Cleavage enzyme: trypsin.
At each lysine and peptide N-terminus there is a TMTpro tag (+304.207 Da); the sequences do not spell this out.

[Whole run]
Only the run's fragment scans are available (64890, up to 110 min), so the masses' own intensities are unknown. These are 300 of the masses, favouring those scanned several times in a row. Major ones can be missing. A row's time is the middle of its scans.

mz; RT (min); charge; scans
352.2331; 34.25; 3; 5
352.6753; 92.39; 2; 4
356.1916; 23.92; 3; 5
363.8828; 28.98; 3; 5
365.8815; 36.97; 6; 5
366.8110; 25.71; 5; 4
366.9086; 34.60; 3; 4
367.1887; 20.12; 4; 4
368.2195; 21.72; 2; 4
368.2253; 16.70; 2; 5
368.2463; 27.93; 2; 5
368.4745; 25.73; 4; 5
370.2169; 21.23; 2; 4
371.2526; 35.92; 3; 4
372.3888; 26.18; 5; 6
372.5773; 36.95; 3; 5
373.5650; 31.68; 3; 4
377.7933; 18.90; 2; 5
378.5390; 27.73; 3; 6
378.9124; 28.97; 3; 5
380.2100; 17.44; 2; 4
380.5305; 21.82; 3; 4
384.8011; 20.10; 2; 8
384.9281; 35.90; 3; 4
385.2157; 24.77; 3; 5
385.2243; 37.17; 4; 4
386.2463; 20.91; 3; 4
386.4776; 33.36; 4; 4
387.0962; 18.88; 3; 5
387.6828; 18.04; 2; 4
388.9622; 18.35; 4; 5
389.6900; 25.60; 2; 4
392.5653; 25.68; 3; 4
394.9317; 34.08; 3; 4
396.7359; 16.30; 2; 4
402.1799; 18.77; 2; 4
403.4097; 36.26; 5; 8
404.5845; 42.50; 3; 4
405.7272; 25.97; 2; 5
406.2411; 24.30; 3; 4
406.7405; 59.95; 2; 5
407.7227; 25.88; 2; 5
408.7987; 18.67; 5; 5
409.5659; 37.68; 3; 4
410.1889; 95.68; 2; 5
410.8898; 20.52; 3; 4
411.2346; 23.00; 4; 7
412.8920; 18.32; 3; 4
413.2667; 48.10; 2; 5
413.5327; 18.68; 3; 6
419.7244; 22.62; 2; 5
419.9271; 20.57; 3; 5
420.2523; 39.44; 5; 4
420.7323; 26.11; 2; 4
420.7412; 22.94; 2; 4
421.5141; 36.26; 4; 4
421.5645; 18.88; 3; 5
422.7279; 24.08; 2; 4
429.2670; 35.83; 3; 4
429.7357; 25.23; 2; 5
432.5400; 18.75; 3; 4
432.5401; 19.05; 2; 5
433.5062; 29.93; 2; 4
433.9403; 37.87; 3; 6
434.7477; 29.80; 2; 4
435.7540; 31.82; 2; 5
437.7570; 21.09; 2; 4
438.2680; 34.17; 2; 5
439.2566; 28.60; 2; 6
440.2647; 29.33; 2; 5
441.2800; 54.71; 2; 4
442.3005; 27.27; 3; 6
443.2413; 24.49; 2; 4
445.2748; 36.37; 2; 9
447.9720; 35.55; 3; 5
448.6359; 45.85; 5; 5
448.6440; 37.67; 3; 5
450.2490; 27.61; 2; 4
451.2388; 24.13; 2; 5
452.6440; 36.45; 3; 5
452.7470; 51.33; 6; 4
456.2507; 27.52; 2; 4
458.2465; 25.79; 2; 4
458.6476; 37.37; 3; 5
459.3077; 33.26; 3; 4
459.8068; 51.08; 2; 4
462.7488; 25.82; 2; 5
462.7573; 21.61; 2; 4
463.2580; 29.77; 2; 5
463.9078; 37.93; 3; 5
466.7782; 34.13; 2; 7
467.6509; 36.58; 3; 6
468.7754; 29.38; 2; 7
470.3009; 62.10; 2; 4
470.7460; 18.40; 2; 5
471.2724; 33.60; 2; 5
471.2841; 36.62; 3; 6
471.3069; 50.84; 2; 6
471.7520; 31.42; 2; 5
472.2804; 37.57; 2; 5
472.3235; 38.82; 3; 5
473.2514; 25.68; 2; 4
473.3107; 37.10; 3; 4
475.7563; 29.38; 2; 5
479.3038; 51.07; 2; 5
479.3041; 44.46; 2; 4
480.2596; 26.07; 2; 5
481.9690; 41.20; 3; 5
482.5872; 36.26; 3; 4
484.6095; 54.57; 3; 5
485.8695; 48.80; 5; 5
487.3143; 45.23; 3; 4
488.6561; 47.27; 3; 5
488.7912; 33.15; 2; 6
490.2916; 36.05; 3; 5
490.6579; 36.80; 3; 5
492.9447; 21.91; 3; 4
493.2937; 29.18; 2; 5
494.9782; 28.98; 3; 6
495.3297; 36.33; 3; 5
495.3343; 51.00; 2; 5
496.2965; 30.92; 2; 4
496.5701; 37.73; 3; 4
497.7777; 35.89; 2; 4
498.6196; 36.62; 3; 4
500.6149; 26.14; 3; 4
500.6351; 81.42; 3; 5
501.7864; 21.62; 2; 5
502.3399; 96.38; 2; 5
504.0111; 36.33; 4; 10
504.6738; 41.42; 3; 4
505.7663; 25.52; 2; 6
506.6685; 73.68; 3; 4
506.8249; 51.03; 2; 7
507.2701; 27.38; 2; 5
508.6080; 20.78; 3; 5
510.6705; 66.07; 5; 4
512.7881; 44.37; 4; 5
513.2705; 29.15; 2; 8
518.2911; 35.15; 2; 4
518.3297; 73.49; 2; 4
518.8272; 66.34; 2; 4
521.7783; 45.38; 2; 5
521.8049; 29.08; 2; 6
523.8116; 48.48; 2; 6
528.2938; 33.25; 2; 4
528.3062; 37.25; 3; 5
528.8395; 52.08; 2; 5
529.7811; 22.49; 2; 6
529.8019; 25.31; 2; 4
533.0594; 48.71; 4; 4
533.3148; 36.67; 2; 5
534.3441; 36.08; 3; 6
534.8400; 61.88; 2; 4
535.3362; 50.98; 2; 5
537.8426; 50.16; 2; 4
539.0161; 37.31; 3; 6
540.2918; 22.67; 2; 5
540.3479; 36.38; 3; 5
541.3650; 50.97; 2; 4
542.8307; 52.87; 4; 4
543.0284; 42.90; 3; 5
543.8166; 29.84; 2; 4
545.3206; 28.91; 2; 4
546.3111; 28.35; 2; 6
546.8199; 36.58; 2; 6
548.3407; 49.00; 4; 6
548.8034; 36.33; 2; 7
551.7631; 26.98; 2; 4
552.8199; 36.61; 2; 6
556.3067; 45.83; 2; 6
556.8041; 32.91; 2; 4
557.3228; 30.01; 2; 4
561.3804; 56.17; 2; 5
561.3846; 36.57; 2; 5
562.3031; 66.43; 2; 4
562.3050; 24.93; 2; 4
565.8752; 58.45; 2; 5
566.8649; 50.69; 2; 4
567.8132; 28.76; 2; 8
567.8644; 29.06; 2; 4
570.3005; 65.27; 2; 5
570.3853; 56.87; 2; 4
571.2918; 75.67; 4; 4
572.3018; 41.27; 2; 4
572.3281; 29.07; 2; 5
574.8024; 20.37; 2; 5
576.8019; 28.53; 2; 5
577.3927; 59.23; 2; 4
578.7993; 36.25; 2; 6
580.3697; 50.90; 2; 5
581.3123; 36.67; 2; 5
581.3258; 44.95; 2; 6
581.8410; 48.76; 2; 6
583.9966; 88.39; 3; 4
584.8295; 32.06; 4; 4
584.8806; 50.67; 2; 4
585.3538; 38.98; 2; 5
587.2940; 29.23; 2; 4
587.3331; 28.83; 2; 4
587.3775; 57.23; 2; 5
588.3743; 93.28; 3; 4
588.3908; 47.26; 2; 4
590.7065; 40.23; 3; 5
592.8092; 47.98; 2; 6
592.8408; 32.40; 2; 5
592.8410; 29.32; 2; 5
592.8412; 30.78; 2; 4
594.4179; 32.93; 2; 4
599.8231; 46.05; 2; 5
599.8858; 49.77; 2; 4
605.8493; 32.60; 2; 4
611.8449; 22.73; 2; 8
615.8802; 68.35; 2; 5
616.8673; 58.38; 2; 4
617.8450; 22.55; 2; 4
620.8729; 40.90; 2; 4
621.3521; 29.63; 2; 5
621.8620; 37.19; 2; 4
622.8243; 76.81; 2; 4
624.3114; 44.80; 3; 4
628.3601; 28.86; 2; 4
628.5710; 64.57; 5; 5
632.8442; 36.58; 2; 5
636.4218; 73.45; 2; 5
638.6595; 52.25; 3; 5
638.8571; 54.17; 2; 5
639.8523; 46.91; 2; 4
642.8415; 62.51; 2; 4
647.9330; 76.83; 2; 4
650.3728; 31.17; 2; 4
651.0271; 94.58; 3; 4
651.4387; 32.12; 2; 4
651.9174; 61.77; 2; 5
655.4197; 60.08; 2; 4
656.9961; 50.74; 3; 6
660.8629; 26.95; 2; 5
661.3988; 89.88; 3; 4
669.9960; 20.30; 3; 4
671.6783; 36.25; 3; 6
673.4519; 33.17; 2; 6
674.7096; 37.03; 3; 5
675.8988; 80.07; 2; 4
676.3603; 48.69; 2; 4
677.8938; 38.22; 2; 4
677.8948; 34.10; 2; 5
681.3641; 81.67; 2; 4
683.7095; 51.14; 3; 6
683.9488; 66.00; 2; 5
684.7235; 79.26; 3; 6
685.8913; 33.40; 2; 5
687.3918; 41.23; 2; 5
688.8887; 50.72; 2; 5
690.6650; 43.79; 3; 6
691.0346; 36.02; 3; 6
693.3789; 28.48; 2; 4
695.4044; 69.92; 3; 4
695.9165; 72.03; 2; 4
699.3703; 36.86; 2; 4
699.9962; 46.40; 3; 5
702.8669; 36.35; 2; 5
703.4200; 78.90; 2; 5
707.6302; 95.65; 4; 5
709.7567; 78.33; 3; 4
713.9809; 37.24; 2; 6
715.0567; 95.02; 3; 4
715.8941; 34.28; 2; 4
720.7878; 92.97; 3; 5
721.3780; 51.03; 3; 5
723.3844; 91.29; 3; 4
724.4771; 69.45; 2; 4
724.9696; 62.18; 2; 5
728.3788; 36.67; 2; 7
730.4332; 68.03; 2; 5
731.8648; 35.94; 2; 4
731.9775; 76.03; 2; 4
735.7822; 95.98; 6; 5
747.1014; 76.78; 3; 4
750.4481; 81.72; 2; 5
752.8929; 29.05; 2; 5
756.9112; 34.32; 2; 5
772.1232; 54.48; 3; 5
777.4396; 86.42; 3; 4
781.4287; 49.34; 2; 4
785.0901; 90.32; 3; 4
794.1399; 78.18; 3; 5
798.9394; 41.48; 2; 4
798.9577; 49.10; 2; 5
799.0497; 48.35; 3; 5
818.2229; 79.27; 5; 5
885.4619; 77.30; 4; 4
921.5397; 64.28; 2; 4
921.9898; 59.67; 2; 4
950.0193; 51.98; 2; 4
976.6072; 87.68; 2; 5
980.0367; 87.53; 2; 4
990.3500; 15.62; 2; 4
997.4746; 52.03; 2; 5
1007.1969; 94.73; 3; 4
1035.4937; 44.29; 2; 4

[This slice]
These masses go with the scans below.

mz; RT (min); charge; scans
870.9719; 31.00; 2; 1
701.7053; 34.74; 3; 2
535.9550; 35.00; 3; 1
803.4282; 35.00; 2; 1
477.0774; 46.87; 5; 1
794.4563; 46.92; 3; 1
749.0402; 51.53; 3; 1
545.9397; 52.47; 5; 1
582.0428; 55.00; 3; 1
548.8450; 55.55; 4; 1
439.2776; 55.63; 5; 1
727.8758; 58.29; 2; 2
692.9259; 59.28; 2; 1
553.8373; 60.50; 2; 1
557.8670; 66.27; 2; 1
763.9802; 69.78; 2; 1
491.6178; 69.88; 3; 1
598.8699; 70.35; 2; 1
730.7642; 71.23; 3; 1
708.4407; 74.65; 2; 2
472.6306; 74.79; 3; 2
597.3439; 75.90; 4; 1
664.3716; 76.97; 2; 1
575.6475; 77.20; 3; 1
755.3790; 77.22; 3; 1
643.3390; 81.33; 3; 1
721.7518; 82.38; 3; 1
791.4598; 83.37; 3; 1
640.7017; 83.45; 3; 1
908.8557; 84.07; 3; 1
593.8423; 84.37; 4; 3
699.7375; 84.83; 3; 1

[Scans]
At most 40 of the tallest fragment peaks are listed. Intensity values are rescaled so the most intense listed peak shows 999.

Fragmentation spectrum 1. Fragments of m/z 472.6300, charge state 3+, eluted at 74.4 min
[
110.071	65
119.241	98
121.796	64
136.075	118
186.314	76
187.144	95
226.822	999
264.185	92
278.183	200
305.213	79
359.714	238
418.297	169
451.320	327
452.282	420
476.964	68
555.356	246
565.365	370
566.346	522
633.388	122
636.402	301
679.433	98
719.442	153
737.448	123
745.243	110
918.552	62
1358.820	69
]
Matched peaks: 451.320 = y1+ +K | 566.346 = y2+ +D | 679.433 = y3+ +L | 452.282 = b1+ +F | 565.365 = b2+ +I | 636.402 = b3+ +A | 737.448 = b4+ +T | 719.442 = b4-H2O+ | 305.213 = whole tag
What it could be:
  FIATLDK (99%)

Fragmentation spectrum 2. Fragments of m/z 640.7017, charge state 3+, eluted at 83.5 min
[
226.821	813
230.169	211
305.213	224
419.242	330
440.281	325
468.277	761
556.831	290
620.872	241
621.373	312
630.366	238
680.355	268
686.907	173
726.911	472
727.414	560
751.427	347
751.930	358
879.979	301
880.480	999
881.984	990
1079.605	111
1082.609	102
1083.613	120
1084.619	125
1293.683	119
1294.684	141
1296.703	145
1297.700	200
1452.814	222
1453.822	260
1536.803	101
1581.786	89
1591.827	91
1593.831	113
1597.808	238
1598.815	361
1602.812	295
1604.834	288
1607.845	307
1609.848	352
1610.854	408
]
Matched peaks: 419.242 = y3+ +MIR | 620.872 = y7++ | 1452.814 = y9+ +PD | 726.911 = y9++ | 468.277 = b1+ +Y | 680.355 = b3+ +PD | 556.831 = b4++ +K | 630.366 = b5++ +F | 686.907 = b6++ +L | 751.427 = b7++ +E | 440.281 = a1+ | 305.213 = whole tag | 621.373 = y7++ M+1 | 727.414 = y9++ M+1 | 751.930 = b7++ M+1 | 1453.822 = y9+ M+1
What it could be:
  YPDKFLEMIR (99%)

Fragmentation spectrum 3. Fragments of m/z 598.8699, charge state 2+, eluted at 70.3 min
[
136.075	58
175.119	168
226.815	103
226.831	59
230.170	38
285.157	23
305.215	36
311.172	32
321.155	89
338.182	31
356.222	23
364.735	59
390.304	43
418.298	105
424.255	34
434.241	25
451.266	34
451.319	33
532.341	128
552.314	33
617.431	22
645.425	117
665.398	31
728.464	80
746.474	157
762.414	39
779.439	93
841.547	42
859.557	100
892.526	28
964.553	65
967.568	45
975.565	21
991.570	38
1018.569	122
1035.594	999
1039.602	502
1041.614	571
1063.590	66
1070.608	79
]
Matched peaks: 175.119 = y1+ +R | 338.182 = y2+ +Y | 451.266 = y3+ +L | 552.314 = y4+ +T | 665.398 = y5+ +L | 779.439 = y6+ +N | 418.298 = b1+ +I | 532.341 = b2+ +N | 645.425 = b3+ +L | 746.474 = b4+ +T | 859.557 = b5+ +L | 321.155 = y2-NH3+ | 434.241 = y3-NH3+ | 762.414 = y6-NH3+ | 728.464 = b4-H2O+ | 841.547 = b5-H2O+ | 390.304 = a1+ | 617.431 = a3+ | 136.075 = immonium Y | 305.215 = whole tag
What it could be:
  INLTLYR (99%)

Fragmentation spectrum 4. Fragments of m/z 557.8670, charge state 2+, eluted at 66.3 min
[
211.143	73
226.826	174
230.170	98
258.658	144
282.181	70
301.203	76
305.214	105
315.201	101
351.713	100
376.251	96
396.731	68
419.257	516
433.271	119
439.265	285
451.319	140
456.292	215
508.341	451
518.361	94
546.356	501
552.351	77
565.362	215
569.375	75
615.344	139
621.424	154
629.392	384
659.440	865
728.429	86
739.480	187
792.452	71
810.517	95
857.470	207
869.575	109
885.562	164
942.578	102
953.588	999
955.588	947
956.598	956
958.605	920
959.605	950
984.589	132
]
Matched peaks: 456.292 = y4+ | 569.375 = y5+ +L | 739.480 = y7+ +GI | 376.251 = b1+ +A | 433.271 = b2+ +G | 546.356 = b3+ +I | 659.440 = b4+ +L | 869.575 = b6+ +PI | 439.265 = y4-NH3+ | 552.351 = y5-NH3+ | 518.361 = a3+ | 282.181 = int(PIA) | 305.214 = whole tag
What it could be:
  AGILPIAR (99%)

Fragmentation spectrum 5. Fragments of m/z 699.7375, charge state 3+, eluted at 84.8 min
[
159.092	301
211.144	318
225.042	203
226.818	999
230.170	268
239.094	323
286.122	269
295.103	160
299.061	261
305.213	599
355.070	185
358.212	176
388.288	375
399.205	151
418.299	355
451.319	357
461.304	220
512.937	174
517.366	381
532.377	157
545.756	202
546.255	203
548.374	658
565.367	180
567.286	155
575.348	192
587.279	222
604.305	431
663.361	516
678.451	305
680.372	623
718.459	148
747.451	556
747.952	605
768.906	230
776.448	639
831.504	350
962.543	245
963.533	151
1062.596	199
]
Matched peaks: 604.305 = y5+ | 663.361 = b3+ +EQT | 776.448 = b4+ +L | 962.543 = b5+ +W | 747.451 = b7++ +VK | 587.279 = y5-NH3+ | 358.212 = int(PLF) | 718.459 = int(WVK) | 159.092 = immonium W | 305.213 = whole tag | 747.952 = b7++ M+1
What it could be:
  EQTLWVKPLFNN (90%)

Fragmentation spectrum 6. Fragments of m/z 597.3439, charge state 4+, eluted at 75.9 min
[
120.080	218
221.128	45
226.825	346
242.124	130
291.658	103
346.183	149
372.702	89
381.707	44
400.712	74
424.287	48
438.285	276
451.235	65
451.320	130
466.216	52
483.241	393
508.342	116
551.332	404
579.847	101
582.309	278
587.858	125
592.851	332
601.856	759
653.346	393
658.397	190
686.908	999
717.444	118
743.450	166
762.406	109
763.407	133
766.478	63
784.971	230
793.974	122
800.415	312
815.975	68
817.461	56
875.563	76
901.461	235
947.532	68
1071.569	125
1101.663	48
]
Matched peaks: 346.183 = y3+ +NGR | 483.241 = y4+ +H | 242.124 = y4++ | 582.309 = y5+ +V | 291.658 = y5++ | 653.346 = y6+ +A | 800.415 = y7+ +F | 400.712 = y7++ | 901.461 = y8+ +T | 451.235 = y8++ | 1071.569 = y10+ +GL | 875.563 = b5+ | 438.285 = b5++ | 1101.663 = b7+ +PE | 551.332 = b7++ | 601.856 = b8++ +T | 658.397 = b9++ +I | 686.908 = b10++ +G | 743.450 = b11++ +L | 793.974 = b12++ +T | 466.216 = y4-NH3+ | 784.971 = b12-H2O++ | 120.080 = immonium F
What it could be:
  RSTILPETIGLTFAVHNGR (99%)

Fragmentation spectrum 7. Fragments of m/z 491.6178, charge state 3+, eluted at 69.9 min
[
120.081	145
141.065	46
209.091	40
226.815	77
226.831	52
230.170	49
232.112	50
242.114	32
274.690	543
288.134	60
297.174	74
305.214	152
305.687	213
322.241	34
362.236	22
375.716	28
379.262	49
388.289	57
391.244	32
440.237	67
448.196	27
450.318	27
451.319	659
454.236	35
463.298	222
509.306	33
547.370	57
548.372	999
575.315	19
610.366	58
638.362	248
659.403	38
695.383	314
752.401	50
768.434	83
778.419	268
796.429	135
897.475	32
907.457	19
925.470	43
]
Matched peaks: 451.319 = y1+ +K | 548.372 = y2+ +P | 274.690 = y2++ | 638.362 = b2+ +WF | 695.383 = b3+ +G | 796.429 = b4+ +T | 925.470 = b5+ +E | 659.403 = y3-H2O+ | 778.419 = b4-H2O+ | 907.457 = b5-H2O+ | 463.298 = a1+ | 610.366 = a2+ | 768.434 = a4+ | 897.475 = a5+ | 120.081 = immonium F | 305.214 = whole tag
What it could be:
  WFGTEPK (98%)

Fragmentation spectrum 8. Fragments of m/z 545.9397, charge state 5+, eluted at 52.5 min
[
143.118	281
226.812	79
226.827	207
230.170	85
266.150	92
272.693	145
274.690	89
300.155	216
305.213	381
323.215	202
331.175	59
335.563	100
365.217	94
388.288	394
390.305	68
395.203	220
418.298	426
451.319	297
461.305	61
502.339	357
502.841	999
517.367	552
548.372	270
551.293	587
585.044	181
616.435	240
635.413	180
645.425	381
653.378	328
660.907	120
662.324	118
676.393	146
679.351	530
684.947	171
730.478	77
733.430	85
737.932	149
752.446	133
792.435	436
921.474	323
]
Matched peaks: 451.319 = y1+ +K | 548.372 = y2+ +P | 274.690 = y2++ | 645.425 = y3+ +P | 323.215 = y3++ | 660.907 = y6++ +NEK | 585.044 = y7+++ +K | 418.298 = b1+ +L | 517.367 = b2+ +V | 616.435 = b3+ +V | 730.478 = b4+ +N | 390.305 = a1+ | 676.393 = int(NEK) | 305.213 = whole tag
What it could be:
  LVVNNEKNEKPPK (99%)

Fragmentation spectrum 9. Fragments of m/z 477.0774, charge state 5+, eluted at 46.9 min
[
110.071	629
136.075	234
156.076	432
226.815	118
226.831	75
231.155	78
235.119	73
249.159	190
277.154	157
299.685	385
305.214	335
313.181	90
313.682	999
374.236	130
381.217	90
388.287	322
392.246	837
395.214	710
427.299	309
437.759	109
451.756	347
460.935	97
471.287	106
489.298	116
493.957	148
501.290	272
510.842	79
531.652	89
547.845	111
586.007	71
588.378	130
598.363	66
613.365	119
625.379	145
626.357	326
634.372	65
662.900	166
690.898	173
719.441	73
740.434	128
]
Matched peaks: 156.076 = y1+ +H | 588.378 = y2+ +K | 510.842 = y3++ +K | 625.379 = y5++ +ND | 690.898 = y6++ +M | 460.935 = y6+++ | 740.434 = y7++ +V | 493.957 = y7+++ | 531.652 = y8+++ +I | 586.007 = y9+++ +Y | 392.246 = b1+ +S | 489.298 = b2+ +P | 626.357 = b3+ +H | 313.682 = b3++ | 395.214 = b4++ +Y | 451.756 = b5++ +I | 501.290 = b6++ +V | 471.287 = b2-H2O+ | 598.363 = a3+ | 235.119 = int(PH) | 249.159 = int(YI-CO) | 277.154 = int(YI) | 110.071 = immonium H | 136.075 = immonium Y | 305.214 = whole tag
What it could be:
  SPHYIVMNDKKH (99%)

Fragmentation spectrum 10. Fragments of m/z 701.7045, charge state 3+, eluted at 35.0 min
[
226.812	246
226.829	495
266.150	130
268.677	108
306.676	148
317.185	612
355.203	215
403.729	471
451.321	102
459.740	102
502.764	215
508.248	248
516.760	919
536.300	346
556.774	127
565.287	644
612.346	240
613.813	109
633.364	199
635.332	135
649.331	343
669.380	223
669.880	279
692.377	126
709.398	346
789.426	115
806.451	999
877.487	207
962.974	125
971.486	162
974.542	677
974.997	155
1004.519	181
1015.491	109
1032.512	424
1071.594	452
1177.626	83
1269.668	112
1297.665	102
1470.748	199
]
Matched peaks: 612.346 = y6+ | 306.676 = y6++ | 709.398 = y7+ +P | 355.203 = y7++ | 806.451 = y8+ +P | 403.729 = y8++ | 877.487 = y9+ +A | 974.542 = y10+ +P | 1071.594 = y11+ +P | 536.300 = y11++ | 1470.748 = y15+ | 633.364 = b3+ +RGN[Deamidated] | 317.185 = b3++ | 459.740 = b6++ +GNN | 1032.512 = b7+ +N | 516.760 = b7++ | 565.287 = b8++ +P | 613.813 = b9++ +P | 1297.665 = b10+ +A | 649.331 = b10++ | 692.377 = y7-NH3+ | 789.426 = y8-NH3+ | 1015.491 = b7-NH3+ | 508.248 = b7-NH3++ | 556.774 = b8-NH3++ | 1004.519 = a7+ | 1269.668 = a10+ | 266.150 = int(PPA)
What it could be:
  RGN[Deamidated]GNNNPPAPPPPGSVR (90%)

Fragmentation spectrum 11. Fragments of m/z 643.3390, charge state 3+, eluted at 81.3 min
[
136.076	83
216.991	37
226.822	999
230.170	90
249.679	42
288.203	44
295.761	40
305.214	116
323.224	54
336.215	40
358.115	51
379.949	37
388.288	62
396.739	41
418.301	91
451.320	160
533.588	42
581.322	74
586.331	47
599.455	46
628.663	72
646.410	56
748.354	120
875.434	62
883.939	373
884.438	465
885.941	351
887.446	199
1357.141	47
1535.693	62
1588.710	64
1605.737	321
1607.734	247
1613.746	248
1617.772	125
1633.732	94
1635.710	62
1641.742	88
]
Matched peaks: no assignments
What it could be: no peptide assigned

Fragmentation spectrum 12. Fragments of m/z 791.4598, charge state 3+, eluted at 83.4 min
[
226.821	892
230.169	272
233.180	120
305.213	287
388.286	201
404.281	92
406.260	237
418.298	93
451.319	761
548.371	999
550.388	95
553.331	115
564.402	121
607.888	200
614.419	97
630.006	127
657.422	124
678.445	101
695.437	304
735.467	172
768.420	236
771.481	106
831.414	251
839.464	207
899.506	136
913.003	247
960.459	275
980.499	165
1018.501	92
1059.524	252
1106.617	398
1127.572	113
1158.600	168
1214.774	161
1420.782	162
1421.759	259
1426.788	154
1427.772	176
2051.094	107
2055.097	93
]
Matched peaks: 451.319 = y1+ +K | 548.371 = y2+ +P | 695.437 = y3+ +F | 1214.774 = y5+ +SK | 607.888 = y5++ | 657.422 = y6++ +V | 771.481 = y8++ +EV | 406.260 = b1+ +T | 553.331 = b2+ +F | 831.414 = b4+ +YD | 960.459 = b5+ +E | 1059.524 = b6+ +V | 1158.600 = b7+ +V | 839.464 = b9++ +SK | 913.003 = b10++ +F | 305.213 = whole tag
What it could be:
  TFYDEVVSKFPK (99%)

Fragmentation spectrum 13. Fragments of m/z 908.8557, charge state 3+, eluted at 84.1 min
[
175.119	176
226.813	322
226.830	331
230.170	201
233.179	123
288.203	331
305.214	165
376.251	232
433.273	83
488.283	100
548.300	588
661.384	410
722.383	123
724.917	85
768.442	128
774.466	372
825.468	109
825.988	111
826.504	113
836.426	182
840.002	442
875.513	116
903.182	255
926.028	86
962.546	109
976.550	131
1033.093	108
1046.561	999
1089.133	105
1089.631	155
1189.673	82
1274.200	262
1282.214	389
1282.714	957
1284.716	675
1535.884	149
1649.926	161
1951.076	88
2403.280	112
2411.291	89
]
Matched peaks: 175.119 = y1+ +R | 288.203 = y2+ +L | 488.283 = y4+ +AE | 722.383 = y6+ +SF | 836.426 = y7+ +N | 1046.561 = y9+ +PL | 1535.884 = y11+ +GK | 768.442 = y11++ | 1649.926 = y12+ +N | 825.468 = y12++ | 1951.076 = y15+ +TSL | 1089.133 = y17++ +II | 376.251 = b1+ +A | 433.273 = b2+ +G | 548.300 = b3+ +D | 661.384 = b4+ +I | 774.466 = b5+ +I | 875.513 = b6+ +T | 962.546 = b7+ +S | 1189.673 = b9+ +LN | 840.002 = b11++ +GK | 903.182 = precursor-NH3+++ | 305.214 = whole tag | 1089.631 = y17++ M+1
What it could be:
  AGDIITSLNGKPLNSFAELR (99%)

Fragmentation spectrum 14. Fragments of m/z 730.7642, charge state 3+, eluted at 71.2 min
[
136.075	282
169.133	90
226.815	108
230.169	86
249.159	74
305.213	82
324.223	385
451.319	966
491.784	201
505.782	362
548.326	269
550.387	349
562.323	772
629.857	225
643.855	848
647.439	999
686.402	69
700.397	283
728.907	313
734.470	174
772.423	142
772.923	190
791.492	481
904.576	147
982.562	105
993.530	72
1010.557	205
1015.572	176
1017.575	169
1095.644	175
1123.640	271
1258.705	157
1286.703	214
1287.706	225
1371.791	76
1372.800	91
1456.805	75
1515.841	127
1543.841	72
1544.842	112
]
Matched peaks: 451.319 = y1+ +K | 550.387 = y2+ +V | 647.439 = y3+ +P | 324.223 = y3++ | 734.470 = y4+ +S | 791.492 = y5+ +G | 904.576 = y6+ +L | 1010.557 = b6+ | 505.782 = b6++ | 1123.640 = b7+ +L | 562.323 = b7++ | 1286.703 = b8+ +Y | 643.855 = b8++ | 700.397 = b9++ +L | 1456.805 = b10+ +G | 728.907 = b10++ | 1543.841 = b11+ +S | 772.423 = b11++ | 993.530 = b6-NH3+ | 982.562 = a6+ | 1258.705 = a8+ | 1515.841 = a11+ | 1095.644 = precursor++ | 136.075 = immonium Y | 305.213 = whole tag | 772.923 = b11++ M+1 | 1287.706 = b8+ M+1 | 1544.842 = b11+ M+1
What it could be:
  RLESGYLYLGSPVK (99%)

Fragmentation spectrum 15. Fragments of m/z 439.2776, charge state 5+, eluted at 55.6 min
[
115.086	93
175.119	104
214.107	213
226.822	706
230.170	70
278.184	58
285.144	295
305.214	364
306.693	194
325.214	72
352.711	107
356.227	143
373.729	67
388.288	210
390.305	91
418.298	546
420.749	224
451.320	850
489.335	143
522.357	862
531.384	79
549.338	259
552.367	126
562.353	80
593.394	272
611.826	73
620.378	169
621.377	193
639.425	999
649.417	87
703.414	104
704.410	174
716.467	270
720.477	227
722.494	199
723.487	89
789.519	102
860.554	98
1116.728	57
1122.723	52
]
Matched peaks: 451.320 = y1+ +K | 552.367 = y2+ +T | 649.417 = y3+ +P | 325.214 = y3++ | 278.184 = b2++ +HL | 306.693 = b3++ +G | 356.227 = b4++ +V | 420.749 = b5++ +E | 305.214 = whole tag
What it could be:
  HLGVEASLKPTK (98%)

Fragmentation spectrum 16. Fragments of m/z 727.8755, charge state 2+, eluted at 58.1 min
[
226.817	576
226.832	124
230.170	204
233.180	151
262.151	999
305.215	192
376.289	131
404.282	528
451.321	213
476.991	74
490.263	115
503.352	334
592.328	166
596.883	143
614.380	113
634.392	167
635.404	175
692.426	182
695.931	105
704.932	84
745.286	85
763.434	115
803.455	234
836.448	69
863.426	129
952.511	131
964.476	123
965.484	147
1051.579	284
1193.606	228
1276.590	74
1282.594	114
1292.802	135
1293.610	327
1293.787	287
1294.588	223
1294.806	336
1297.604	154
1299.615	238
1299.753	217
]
Matched peaks: 262.151 = y2+ +SR | 490.263 = y4+ +IN[Deamidated] | 863.426 = y7+ +PFE | 964.476 = y8+ +T | 592.328 = b3+ +GET | 836.448 = b5+ +PF | 965.484 = b6+ +E | 1193.606 = b8+ +IN[Deamidated] | 305.215 = whole tag
What it could be:
  GETPFEIN[Deamidated]SR (99%)

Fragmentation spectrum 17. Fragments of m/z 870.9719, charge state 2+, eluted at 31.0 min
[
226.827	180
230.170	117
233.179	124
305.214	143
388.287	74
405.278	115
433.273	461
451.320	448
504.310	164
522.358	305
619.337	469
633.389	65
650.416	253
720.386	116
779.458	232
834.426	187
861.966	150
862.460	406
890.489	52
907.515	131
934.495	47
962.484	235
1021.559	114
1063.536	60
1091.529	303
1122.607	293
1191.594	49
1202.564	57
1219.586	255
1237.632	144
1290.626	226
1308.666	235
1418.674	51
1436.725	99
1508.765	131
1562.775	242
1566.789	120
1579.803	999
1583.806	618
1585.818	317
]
Matched peaks: 451.320 = y1+ +K | 522.358 = y2+ +A | 650.416 = y3+ +Q | 779.458 = y4+ +E | 907.515 = y5+ +Q | 1021.559 = y6+ +N | 1122.607 = y7+ +T | 1237.632 = y8+ +D | 1308.666 = y9+ +A | 433.273 = b1+ +Q | 504.310 = b2+ +A | 619.337 = b3+ +D | 720.386 = b4+ +T | 834.426 = b5+ +N | 962.484 = b6+ +Q | 1091.529 = b7+ +E | 1219.586 = b8+ +Q | 1290.626 = b9+ +A | 633.389 = y3-NH3+ | 890.489 = y5-NH3+ | 1202.564 = b8-NH3+ | 405.278 = a1+ | 934.495 = a6+ | 1063.536 = a7+ | 1191.594 = a8+ | 861.966 = precursor-H2O++ | 862.460 = precursor-NH3++ | 305.214 = whole tag
What it could be:
  QADTNQEQAK (99%)

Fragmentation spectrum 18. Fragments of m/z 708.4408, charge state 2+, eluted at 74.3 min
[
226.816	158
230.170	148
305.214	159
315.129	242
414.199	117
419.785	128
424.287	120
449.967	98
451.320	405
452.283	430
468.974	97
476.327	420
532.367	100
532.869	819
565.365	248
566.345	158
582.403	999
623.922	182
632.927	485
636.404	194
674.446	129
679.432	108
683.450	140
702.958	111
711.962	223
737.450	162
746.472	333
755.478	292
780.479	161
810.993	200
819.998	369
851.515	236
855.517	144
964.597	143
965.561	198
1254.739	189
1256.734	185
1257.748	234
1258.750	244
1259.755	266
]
The same neutral mass as scan 1, in a different charge state and at about the same time. The peaks in common include that scan's b1+, b2+, b3+, b4+, y1+, y2+ and y3+.
Matched peaks: 451.320 = y1+ +K | 566.345 = y2+ +D | 679.432 = y3+ +L | 780.479 = y4+ +T | 851.515 = y5+ +A | 964.597 = y6+ +I | 452.283 = b1+ +F | 565.365 = b2+ +I | 636.404 = b3+ +A | 737.450 = b4+ +T | 965.561 = b6+ +LD | 424.287 = a1+ | 305.214 = whole tag
What it could be:
  FIATLDK (99%)

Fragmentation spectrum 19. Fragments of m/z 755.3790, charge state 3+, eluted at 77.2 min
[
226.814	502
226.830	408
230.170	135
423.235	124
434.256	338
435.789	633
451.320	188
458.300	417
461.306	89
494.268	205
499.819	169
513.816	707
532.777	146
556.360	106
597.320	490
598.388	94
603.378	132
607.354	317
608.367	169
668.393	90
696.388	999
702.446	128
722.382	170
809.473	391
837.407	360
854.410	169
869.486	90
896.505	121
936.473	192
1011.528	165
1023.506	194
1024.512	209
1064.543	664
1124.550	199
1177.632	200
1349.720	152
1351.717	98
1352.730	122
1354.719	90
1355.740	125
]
Matched peaks: 423.235 = y3+ +FTR | 494.268 = y4+ +A | 607.354 = y5+ +I | 722.382 = y6+ +D | 837.407 = y7+ +D | 936.473 = y8+ +V | 1023.506 = y9+ +S | 1124.550 = y10+ +T | 434.256 = b1+ +E | 597.320 = b2+ +Y | 696.388 = b3+ +V | 809.473 = b4+ +L | 896.505 = b5+ +S | 1011.528 = b6+ +D | 668.393 = a3+ | 1024.512 = y9+ M+1
What it could be:
  EYVLSDETSVDDIAFTR (99%)

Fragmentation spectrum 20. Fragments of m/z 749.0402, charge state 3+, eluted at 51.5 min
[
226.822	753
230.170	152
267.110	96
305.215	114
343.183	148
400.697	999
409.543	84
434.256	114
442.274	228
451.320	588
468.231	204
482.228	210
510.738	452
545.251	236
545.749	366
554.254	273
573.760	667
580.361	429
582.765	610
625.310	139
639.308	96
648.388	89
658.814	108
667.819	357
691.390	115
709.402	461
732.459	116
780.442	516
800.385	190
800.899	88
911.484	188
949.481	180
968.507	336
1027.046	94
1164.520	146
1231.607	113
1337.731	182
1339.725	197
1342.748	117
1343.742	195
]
Matched peaks: 451.320 = y1+ +K | 580.361 = y2+ +E | 709.402 = y3+ +E | 780.442 = y4+ +A | 911.484 = y5+ +M | 968.507 = y6+ +G | 442.274 = b1+ +H | 343.183 = b3++ +QD | 800.385 = b4+ +D | 400.697 = b4++ | 482.228 = b5++ +Y | 510.738 = b6++ +G | 554.254 = b7++ +S | 1164.520 = b8+ +G | 582.765 = b8++ | 639.308 = b9++ +L | 667.819 = b10++ +G | 691.390 = y3-H2O+ | 545.251 = b7-H2O++ | 573.760 = b8-H2O++ | 658.814 = b10-H2O++ | 305.215 = whole tag
What it could be:
  HQDDYGSGLGMAEEK (99%)

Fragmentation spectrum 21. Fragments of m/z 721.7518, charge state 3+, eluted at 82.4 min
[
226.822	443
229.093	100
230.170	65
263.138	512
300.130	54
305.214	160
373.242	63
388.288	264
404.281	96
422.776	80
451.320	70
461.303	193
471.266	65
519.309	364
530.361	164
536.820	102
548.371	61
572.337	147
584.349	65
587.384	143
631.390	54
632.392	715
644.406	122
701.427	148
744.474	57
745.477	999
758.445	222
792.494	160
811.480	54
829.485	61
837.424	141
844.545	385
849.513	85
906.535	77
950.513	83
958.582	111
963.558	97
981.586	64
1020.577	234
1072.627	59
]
Matched peaks: 263.138 = y2+ +PF | 792.494 = y4+ +PK | 849.513 = y5+ +G | 906.535 = y6+ +G | 963.558 = y7+ +G | 1020.577 = y8+ +G | 404.281 = b1+ +V | 519.309 = b2+ +D | 632.392 = b3+ +I | 745.477 = b4+ +L | 844.545 = b5+ +V | 958.582 = b6+ +N | 1072.627 = b7+ +N | 229.093 = int(NN) | 300.130 = int(NNA) | 530.361 = int(PK) | 587.384 = int(GPK) | 644.406 = int(GGPK) | 305.214 = whole tag
What it could be:
  VDILVNNAGGGGPKPF (99%)

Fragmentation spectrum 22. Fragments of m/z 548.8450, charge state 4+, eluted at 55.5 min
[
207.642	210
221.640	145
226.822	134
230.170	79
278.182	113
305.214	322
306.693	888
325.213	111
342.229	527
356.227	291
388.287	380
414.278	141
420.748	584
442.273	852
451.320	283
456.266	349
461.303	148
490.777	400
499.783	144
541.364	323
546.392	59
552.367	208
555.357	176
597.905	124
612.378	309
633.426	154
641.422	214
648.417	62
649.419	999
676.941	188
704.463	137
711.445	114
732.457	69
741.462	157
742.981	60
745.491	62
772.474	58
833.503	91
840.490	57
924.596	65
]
Same neutral mass as scan 15, in a different charge state and at about the same time. The peaks in common include scan 15's b2++, b3++, b4++, b5++, y1+, y2+, y3+ and y3++.
Matched peaks: 451.320 = y1+ +K | 552.367 = y2+ +T | 649.419 = y3+ +P | 325.213 = y3++ | 541.364 = y4++ +K | 597.905 = y5++ +L | 641.422 = y6++ +S | 676.941 = y7++ +A | 741.462 = y8++ +E | 442.273 = b1+ +H | 221.640 = b1++ | 555.357 = b2+ +L | 278.182 = b2++ | 612.378 = b3+ +G | 306.693 = b3++ | 711.445 = b4+ +V | 356.227 = b4++ | 840.490 = b5+ +E | 420.748 = b5++ | 456.266 = b6++ +A | 499.783 = b7++ +S | 772.474 = b9++ +LK | 732.457 = y8-H2O++ | 490.777 = b7-H2O++ | 414.278 = a1+ | 546.392 = int(LK) | 633.426 = int(SLK) | 704.463 = int(ASLK) | 305.214 = whole tag
What it could be:
  HLGVEASLKPTK (99%)

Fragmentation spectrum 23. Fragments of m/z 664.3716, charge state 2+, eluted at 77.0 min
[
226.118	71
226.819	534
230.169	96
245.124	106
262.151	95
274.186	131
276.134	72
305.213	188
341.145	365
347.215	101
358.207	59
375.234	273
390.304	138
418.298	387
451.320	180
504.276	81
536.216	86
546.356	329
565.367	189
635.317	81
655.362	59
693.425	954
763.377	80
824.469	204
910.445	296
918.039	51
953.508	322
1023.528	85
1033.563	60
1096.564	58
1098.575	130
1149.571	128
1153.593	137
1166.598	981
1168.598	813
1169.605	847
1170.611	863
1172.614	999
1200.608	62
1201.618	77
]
Matched peaks: 262.151 = y2+ +SR | 375.234 = y3+ +L | 504.276 = y4+ +E | 635.317 = y5+ +M | 763.377 = y6+ +Q | 910.445 = y7+ +F | 418.298 = b1+ +L | 565.367 = b2+ +F | 693.425 = b3+ +Q | 824.469 = b4+ +M | 953.508 = b5+ +E | 245.124 = y2-NH3+ | 358.207 = y3-NH3+ | 390.304 = a1+ | 655.362 = precursor-H2O++ | 536.216 = int(FQME) | 305.213 = whole tag
What it could be:
  LFQMELSR (99%)

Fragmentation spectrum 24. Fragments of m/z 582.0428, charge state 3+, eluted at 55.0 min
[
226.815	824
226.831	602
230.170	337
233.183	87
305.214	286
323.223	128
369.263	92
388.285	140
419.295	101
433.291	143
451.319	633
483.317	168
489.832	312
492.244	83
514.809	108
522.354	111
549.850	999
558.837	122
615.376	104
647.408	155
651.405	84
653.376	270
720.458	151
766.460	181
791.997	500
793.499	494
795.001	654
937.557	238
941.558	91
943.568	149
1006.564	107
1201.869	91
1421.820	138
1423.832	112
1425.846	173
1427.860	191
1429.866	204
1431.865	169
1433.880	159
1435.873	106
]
Matched peaks: 451.319 = y1+ +K | 653.376 = y3+ +SD | 766.460 = y4+ +L | 369.263 = b1++ +K | 433.291 = b2++ +Q | 489.832 = b3++ +L | 647.408 = b6++ +LSD | 305.214 = whole tag
What it could be:
  KQLLSDK (70%)

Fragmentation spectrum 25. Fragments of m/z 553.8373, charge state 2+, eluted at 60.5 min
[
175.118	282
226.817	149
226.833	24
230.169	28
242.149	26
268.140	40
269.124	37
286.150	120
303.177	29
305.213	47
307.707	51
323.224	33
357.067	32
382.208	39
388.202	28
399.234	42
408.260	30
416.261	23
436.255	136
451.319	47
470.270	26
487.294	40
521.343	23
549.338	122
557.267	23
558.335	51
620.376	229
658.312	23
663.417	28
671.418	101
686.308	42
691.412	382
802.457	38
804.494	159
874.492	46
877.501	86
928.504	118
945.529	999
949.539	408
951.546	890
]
Matched peaks: 175.118 = y1+ +R | 303.177 = y2+ +Q | 416.261 = y3+ +L | 487.294 = y4+ +A | 558.335 = y5+ +A | 671.418 = y6+ +I | 436.255 = b1+ +M | 549.338 = b2+ +I | 620.376 = b3+ +A | 691.412 = b4+ +A | 804.494 = b5+ +L | 286.150 = y2-NH3+ | 399.234 = y3-NH3+ | 470.270 = y4-NH3+ | 408.260 = a1+ | 521.343 = a2+ | 663.417 = a4+ | 305.213 = whole tag
What it could be:
  MIAALQR (99%)

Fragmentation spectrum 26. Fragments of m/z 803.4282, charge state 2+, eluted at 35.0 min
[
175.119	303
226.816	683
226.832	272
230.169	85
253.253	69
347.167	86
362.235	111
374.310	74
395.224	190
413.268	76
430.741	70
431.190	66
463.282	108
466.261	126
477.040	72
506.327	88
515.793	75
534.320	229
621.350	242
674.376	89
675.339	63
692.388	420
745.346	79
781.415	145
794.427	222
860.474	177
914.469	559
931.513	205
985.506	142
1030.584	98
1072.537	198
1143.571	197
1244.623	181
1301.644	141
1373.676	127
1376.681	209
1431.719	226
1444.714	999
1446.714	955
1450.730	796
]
Matched peaks: 175.119 = y1+ +R | 347.167 = y3+ +GD | 675.339 = y6+ +VQT | 914.469 = y9+ +PAA | 985.506 = y10+ +A | 1072.537 = y11+ +S | 1143.571 = y12+ +A | 1244.623 = y13+ +T | 362.235 = b1+ +G | 463.282 = b2+ +T | 534.320 = b3+ +A | 621.350 = b4+ +S | 692.388 = b5+ +A | 860.474 = b7+ +PA | 931.513 = b8+ +A | 1030.584 = b9+ +V | 1431.719 = b13+ | 431.190 = y4-NH3+ | 674.376 = b5-H2O+ | 506.327 = a3+ | 794.427 = precursor-H2O++
What it could be:
  GTASAPAAVQTGDR (99%)

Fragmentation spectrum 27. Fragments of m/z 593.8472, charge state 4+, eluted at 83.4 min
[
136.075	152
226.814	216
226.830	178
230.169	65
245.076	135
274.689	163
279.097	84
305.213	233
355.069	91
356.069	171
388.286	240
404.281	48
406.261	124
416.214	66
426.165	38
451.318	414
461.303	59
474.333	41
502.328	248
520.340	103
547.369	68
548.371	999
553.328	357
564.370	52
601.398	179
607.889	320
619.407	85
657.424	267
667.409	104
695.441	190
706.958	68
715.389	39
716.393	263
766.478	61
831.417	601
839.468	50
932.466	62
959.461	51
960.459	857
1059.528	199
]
Same neutral mass as scan 12, at another charge and at about the same time. The peaks in common include that scan's b5+, b6+, b9++, y1+, y2+, y3+, y5++ and y6++.
Matched peaks: 451.318 = y1+ +K | 548.371 = y2+ +P | 274.689 = y2++ | 695.441 = y3+ +F | 564.370 = y4++ +K | 607.889 = y5++ +S | 657.424 = y6++ +V | 706.958 = y7++ +V | 406.261 = b1+ +T | 553.328 = b2+ +F | 716.393 = b3+ +Y | 831.417 = b4+ +D | 960.459 = b5+ +E | 1059.528 = b6+ +V | 839.468 = b9++ +VSK | 932.466 = a5+ | 245.076 = int(DE) | 279.097 = int(YD) | 426.165 = int(FYD) | 502.328 = int(SK-H2O) | 520.340 = int(SK) | 601.398 = int(VSK-H2O) | 619.407 = int(VSK) | 667.409 = int(SKF) | 766.478 = int(VSKF) | 136.075 = immonium Y | 305.213 = whole tag
What it could be:
  TFYDEVVSKFPK (99%)

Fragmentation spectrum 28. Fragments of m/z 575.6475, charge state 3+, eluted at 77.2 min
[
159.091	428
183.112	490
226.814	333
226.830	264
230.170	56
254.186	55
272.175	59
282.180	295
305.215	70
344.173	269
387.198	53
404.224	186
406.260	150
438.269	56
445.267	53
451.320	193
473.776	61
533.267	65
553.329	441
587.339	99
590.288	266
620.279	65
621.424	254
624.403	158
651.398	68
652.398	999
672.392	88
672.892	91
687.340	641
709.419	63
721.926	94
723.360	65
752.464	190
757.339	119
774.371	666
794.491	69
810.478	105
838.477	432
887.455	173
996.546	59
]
Matched peaks: 404.224 = y4+ | 533.267 = y5+ +E | 590.288 = y6+ +G | 687.340 = y7+ +P | 344.173 = y7++ | 774.371 = y8+ +S | 887.455 = y9+ +I | 406.260 = b1+ +T | 553.329 = b2+ +F | 652.398 = b3+ +V | 838.477 = b4+ +W | 387.198 = y4-NH3+ | 757.339 = y8-NH3+ | 624.403 = a3+ | 810.478 = a4+ | 159.091 = immonium W | 305.215 = whole tag
What it could be:
  TFVWISPGEAGTR (99%)

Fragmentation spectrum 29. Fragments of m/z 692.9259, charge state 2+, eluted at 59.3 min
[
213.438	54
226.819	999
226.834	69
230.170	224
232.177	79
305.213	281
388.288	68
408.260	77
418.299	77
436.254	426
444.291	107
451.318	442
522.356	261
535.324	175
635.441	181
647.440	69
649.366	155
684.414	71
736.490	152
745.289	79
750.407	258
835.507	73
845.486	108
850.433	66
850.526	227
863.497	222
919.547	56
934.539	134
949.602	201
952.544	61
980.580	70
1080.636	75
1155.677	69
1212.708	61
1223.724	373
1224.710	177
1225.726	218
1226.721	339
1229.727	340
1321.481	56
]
Matched peaks: 451.318 = y1+ +K | 522.356 = y2+ +A | 635.441 = y3+ +L | 949.602 = y6+ +NSL | 436.254 = b1+ +M | 750.407 = b4+ +NSL | 863.497 = b5+ +L | 934.539 = b6+ +A | 845.486 = b5-H2O+ | 408.260 = a1+ | 835.507 = a5+ | 684.414 = precursor-NH3++ | 305.213 = whole tag
What it could be:
  MNSLLAK (55%)

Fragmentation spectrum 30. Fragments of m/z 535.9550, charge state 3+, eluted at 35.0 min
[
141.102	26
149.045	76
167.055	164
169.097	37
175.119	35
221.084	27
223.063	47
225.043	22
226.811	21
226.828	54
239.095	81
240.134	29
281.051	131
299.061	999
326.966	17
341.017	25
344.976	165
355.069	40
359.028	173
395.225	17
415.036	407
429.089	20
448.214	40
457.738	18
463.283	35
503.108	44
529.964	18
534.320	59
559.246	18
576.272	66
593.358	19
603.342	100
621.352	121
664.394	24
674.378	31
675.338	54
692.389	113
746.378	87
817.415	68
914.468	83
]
The same neutral mass as scan 26, in a different charge state and at about the same time. Recurring here: scan 26's b2+, b3+, b4+, b5+, y1+, y6+ and y9+.
Matched peaks: 175.119 = y1+ +R | 448.214 = y4+ +TGD | 576.272 = y5+ +Q | 675.338 = y6+ +V | 746.378 = y7+ +A | 817.415 = y8+ +A | 914.468 = y9+ +P | 457.738 = y9++ | 463.283 = b2+ +GT | 534.320 = b3+ +A | 621.352 = b4+ +S | 692.389 = b5+ +A | 559.246 = y5-NH3+ | 603.342 = b4-H2O+ | 674.378 = b5-H2O+ | 593.358 = a4+ | 664.394 = a5+ | 240.134 = int(APA)
What it could be:
  GTASAPAAVQTGDR (99%)

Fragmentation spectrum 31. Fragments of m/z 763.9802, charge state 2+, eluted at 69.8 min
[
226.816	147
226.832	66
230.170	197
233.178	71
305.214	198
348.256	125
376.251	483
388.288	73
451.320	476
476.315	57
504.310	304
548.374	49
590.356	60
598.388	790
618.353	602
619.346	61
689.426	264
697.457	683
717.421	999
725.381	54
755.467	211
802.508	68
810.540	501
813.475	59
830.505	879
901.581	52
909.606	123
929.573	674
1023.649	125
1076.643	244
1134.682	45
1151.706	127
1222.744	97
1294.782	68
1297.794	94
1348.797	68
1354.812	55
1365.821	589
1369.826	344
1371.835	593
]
Matched peaks: 451.320 = y1+ +K | 598.388 = y2+ +F | 697.457 = y3+ +V | 810.540 = y4+ +I | 909.606 = y5+ +V | 1023.649 = y6+ +N | 1151.706 = y7+ +Q | 376.251 = b1+ +A | 504.310 = b2+ +Q | 618.353 = b3+ +N | 717.421 = b4+ +V | 830.505 = b5+ +I | 929.573 = b6+ +V | 1076.643 = b7+ +F | 1134.682 = y7-NH3+ | 813.475 = b5-NH3+ | 348.256 = a1+ | 476.315 = a2+ | 590.356 = a3+ | 689.426 = a4+ | 802.508 = a5+ | 901.581 = a6+ | 755.467 = precursor-NH3++ | 305.214 = whole tag
What it could be:
  AQNVIVFK (99%)

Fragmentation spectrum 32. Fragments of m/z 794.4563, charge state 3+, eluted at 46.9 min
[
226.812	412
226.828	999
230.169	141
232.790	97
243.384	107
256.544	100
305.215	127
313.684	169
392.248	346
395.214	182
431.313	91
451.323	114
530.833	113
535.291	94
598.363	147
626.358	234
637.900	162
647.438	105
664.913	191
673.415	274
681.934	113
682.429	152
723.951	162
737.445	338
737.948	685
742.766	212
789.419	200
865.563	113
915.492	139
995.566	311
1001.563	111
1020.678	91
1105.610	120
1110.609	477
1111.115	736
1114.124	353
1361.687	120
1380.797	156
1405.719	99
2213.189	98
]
Same neutral mass as scan 9, at another charge and at about the same time. Shared peaks include that scan's b1+, b3+, b3++ and b4++.
Matched peaks: 1020.678 = y3+ +KKH | 1380.797 = y6+ +MND | 995.566 = y11++ | 392.248 = b1+ +S | 626.358 = b3+ +PH | 313.684 = b3++ | 789.419 = b4+ +Y | 395.214 = b4++ | 1001.563 = b6+ +IV | 1361.687 = b9+ +MND | 598.363 = a3+ | 305.215 = whole tag
What it could be:
  SPHYIVMNDKKH (90%)

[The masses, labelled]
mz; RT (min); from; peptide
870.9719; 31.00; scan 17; QADTNQEQAK
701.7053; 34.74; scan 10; RGN[Deamidated]GNNNPPAPPPPGSVR
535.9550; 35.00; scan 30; GTASAPAAVQTGDR
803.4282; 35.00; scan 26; GTASAPAAVQTGDR
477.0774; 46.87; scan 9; SPHYIVMNDKKH
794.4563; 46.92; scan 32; SPHYIVMNDKKH
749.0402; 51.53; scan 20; HQDDYGSGLGMAEEK
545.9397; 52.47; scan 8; LVVNNEKNEKPPK
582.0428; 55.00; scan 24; KQLLSDK (uncertain)
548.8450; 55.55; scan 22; HLGVEASLKPTK
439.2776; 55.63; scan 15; HLGVEASLKPTK
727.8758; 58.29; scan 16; GETPFEIN[Deamidated]SR
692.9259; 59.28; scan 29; MNSLLAK (uncertain)
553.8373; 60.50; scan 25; MIAALQR
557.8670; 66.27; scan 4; AGILPIAR
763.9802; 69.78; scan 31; AQNVIVFK
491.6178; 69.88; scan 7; WFGTEPK
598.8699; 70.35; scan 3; INLTLYR
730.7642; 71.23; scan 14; RLESGYLYLGSPVK
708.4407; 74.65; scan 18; FIATLDK
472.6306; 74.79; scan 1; FIATLDK
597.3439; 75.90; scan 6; RSTILPETIGLTFAVHNGR
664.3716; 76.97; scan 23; LFQMELSR
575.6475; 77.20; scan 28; TFVWISPGEAGTR
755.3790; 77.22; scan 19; EYVLSDETSVDDIAFTR
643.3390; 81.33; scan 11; unknown
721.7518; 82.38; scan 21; VDILVNNAGGGGPKPF
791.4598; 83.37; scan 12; TFYDEVVSKFPK
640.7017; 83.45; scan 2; YPDKFLEMIR
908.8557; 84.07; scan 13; AGDIITSLNGKPLNSFAELR
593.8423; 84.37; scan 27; TFYDEVVSKFPK
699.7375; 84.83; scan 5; EQTLWVKPLFNN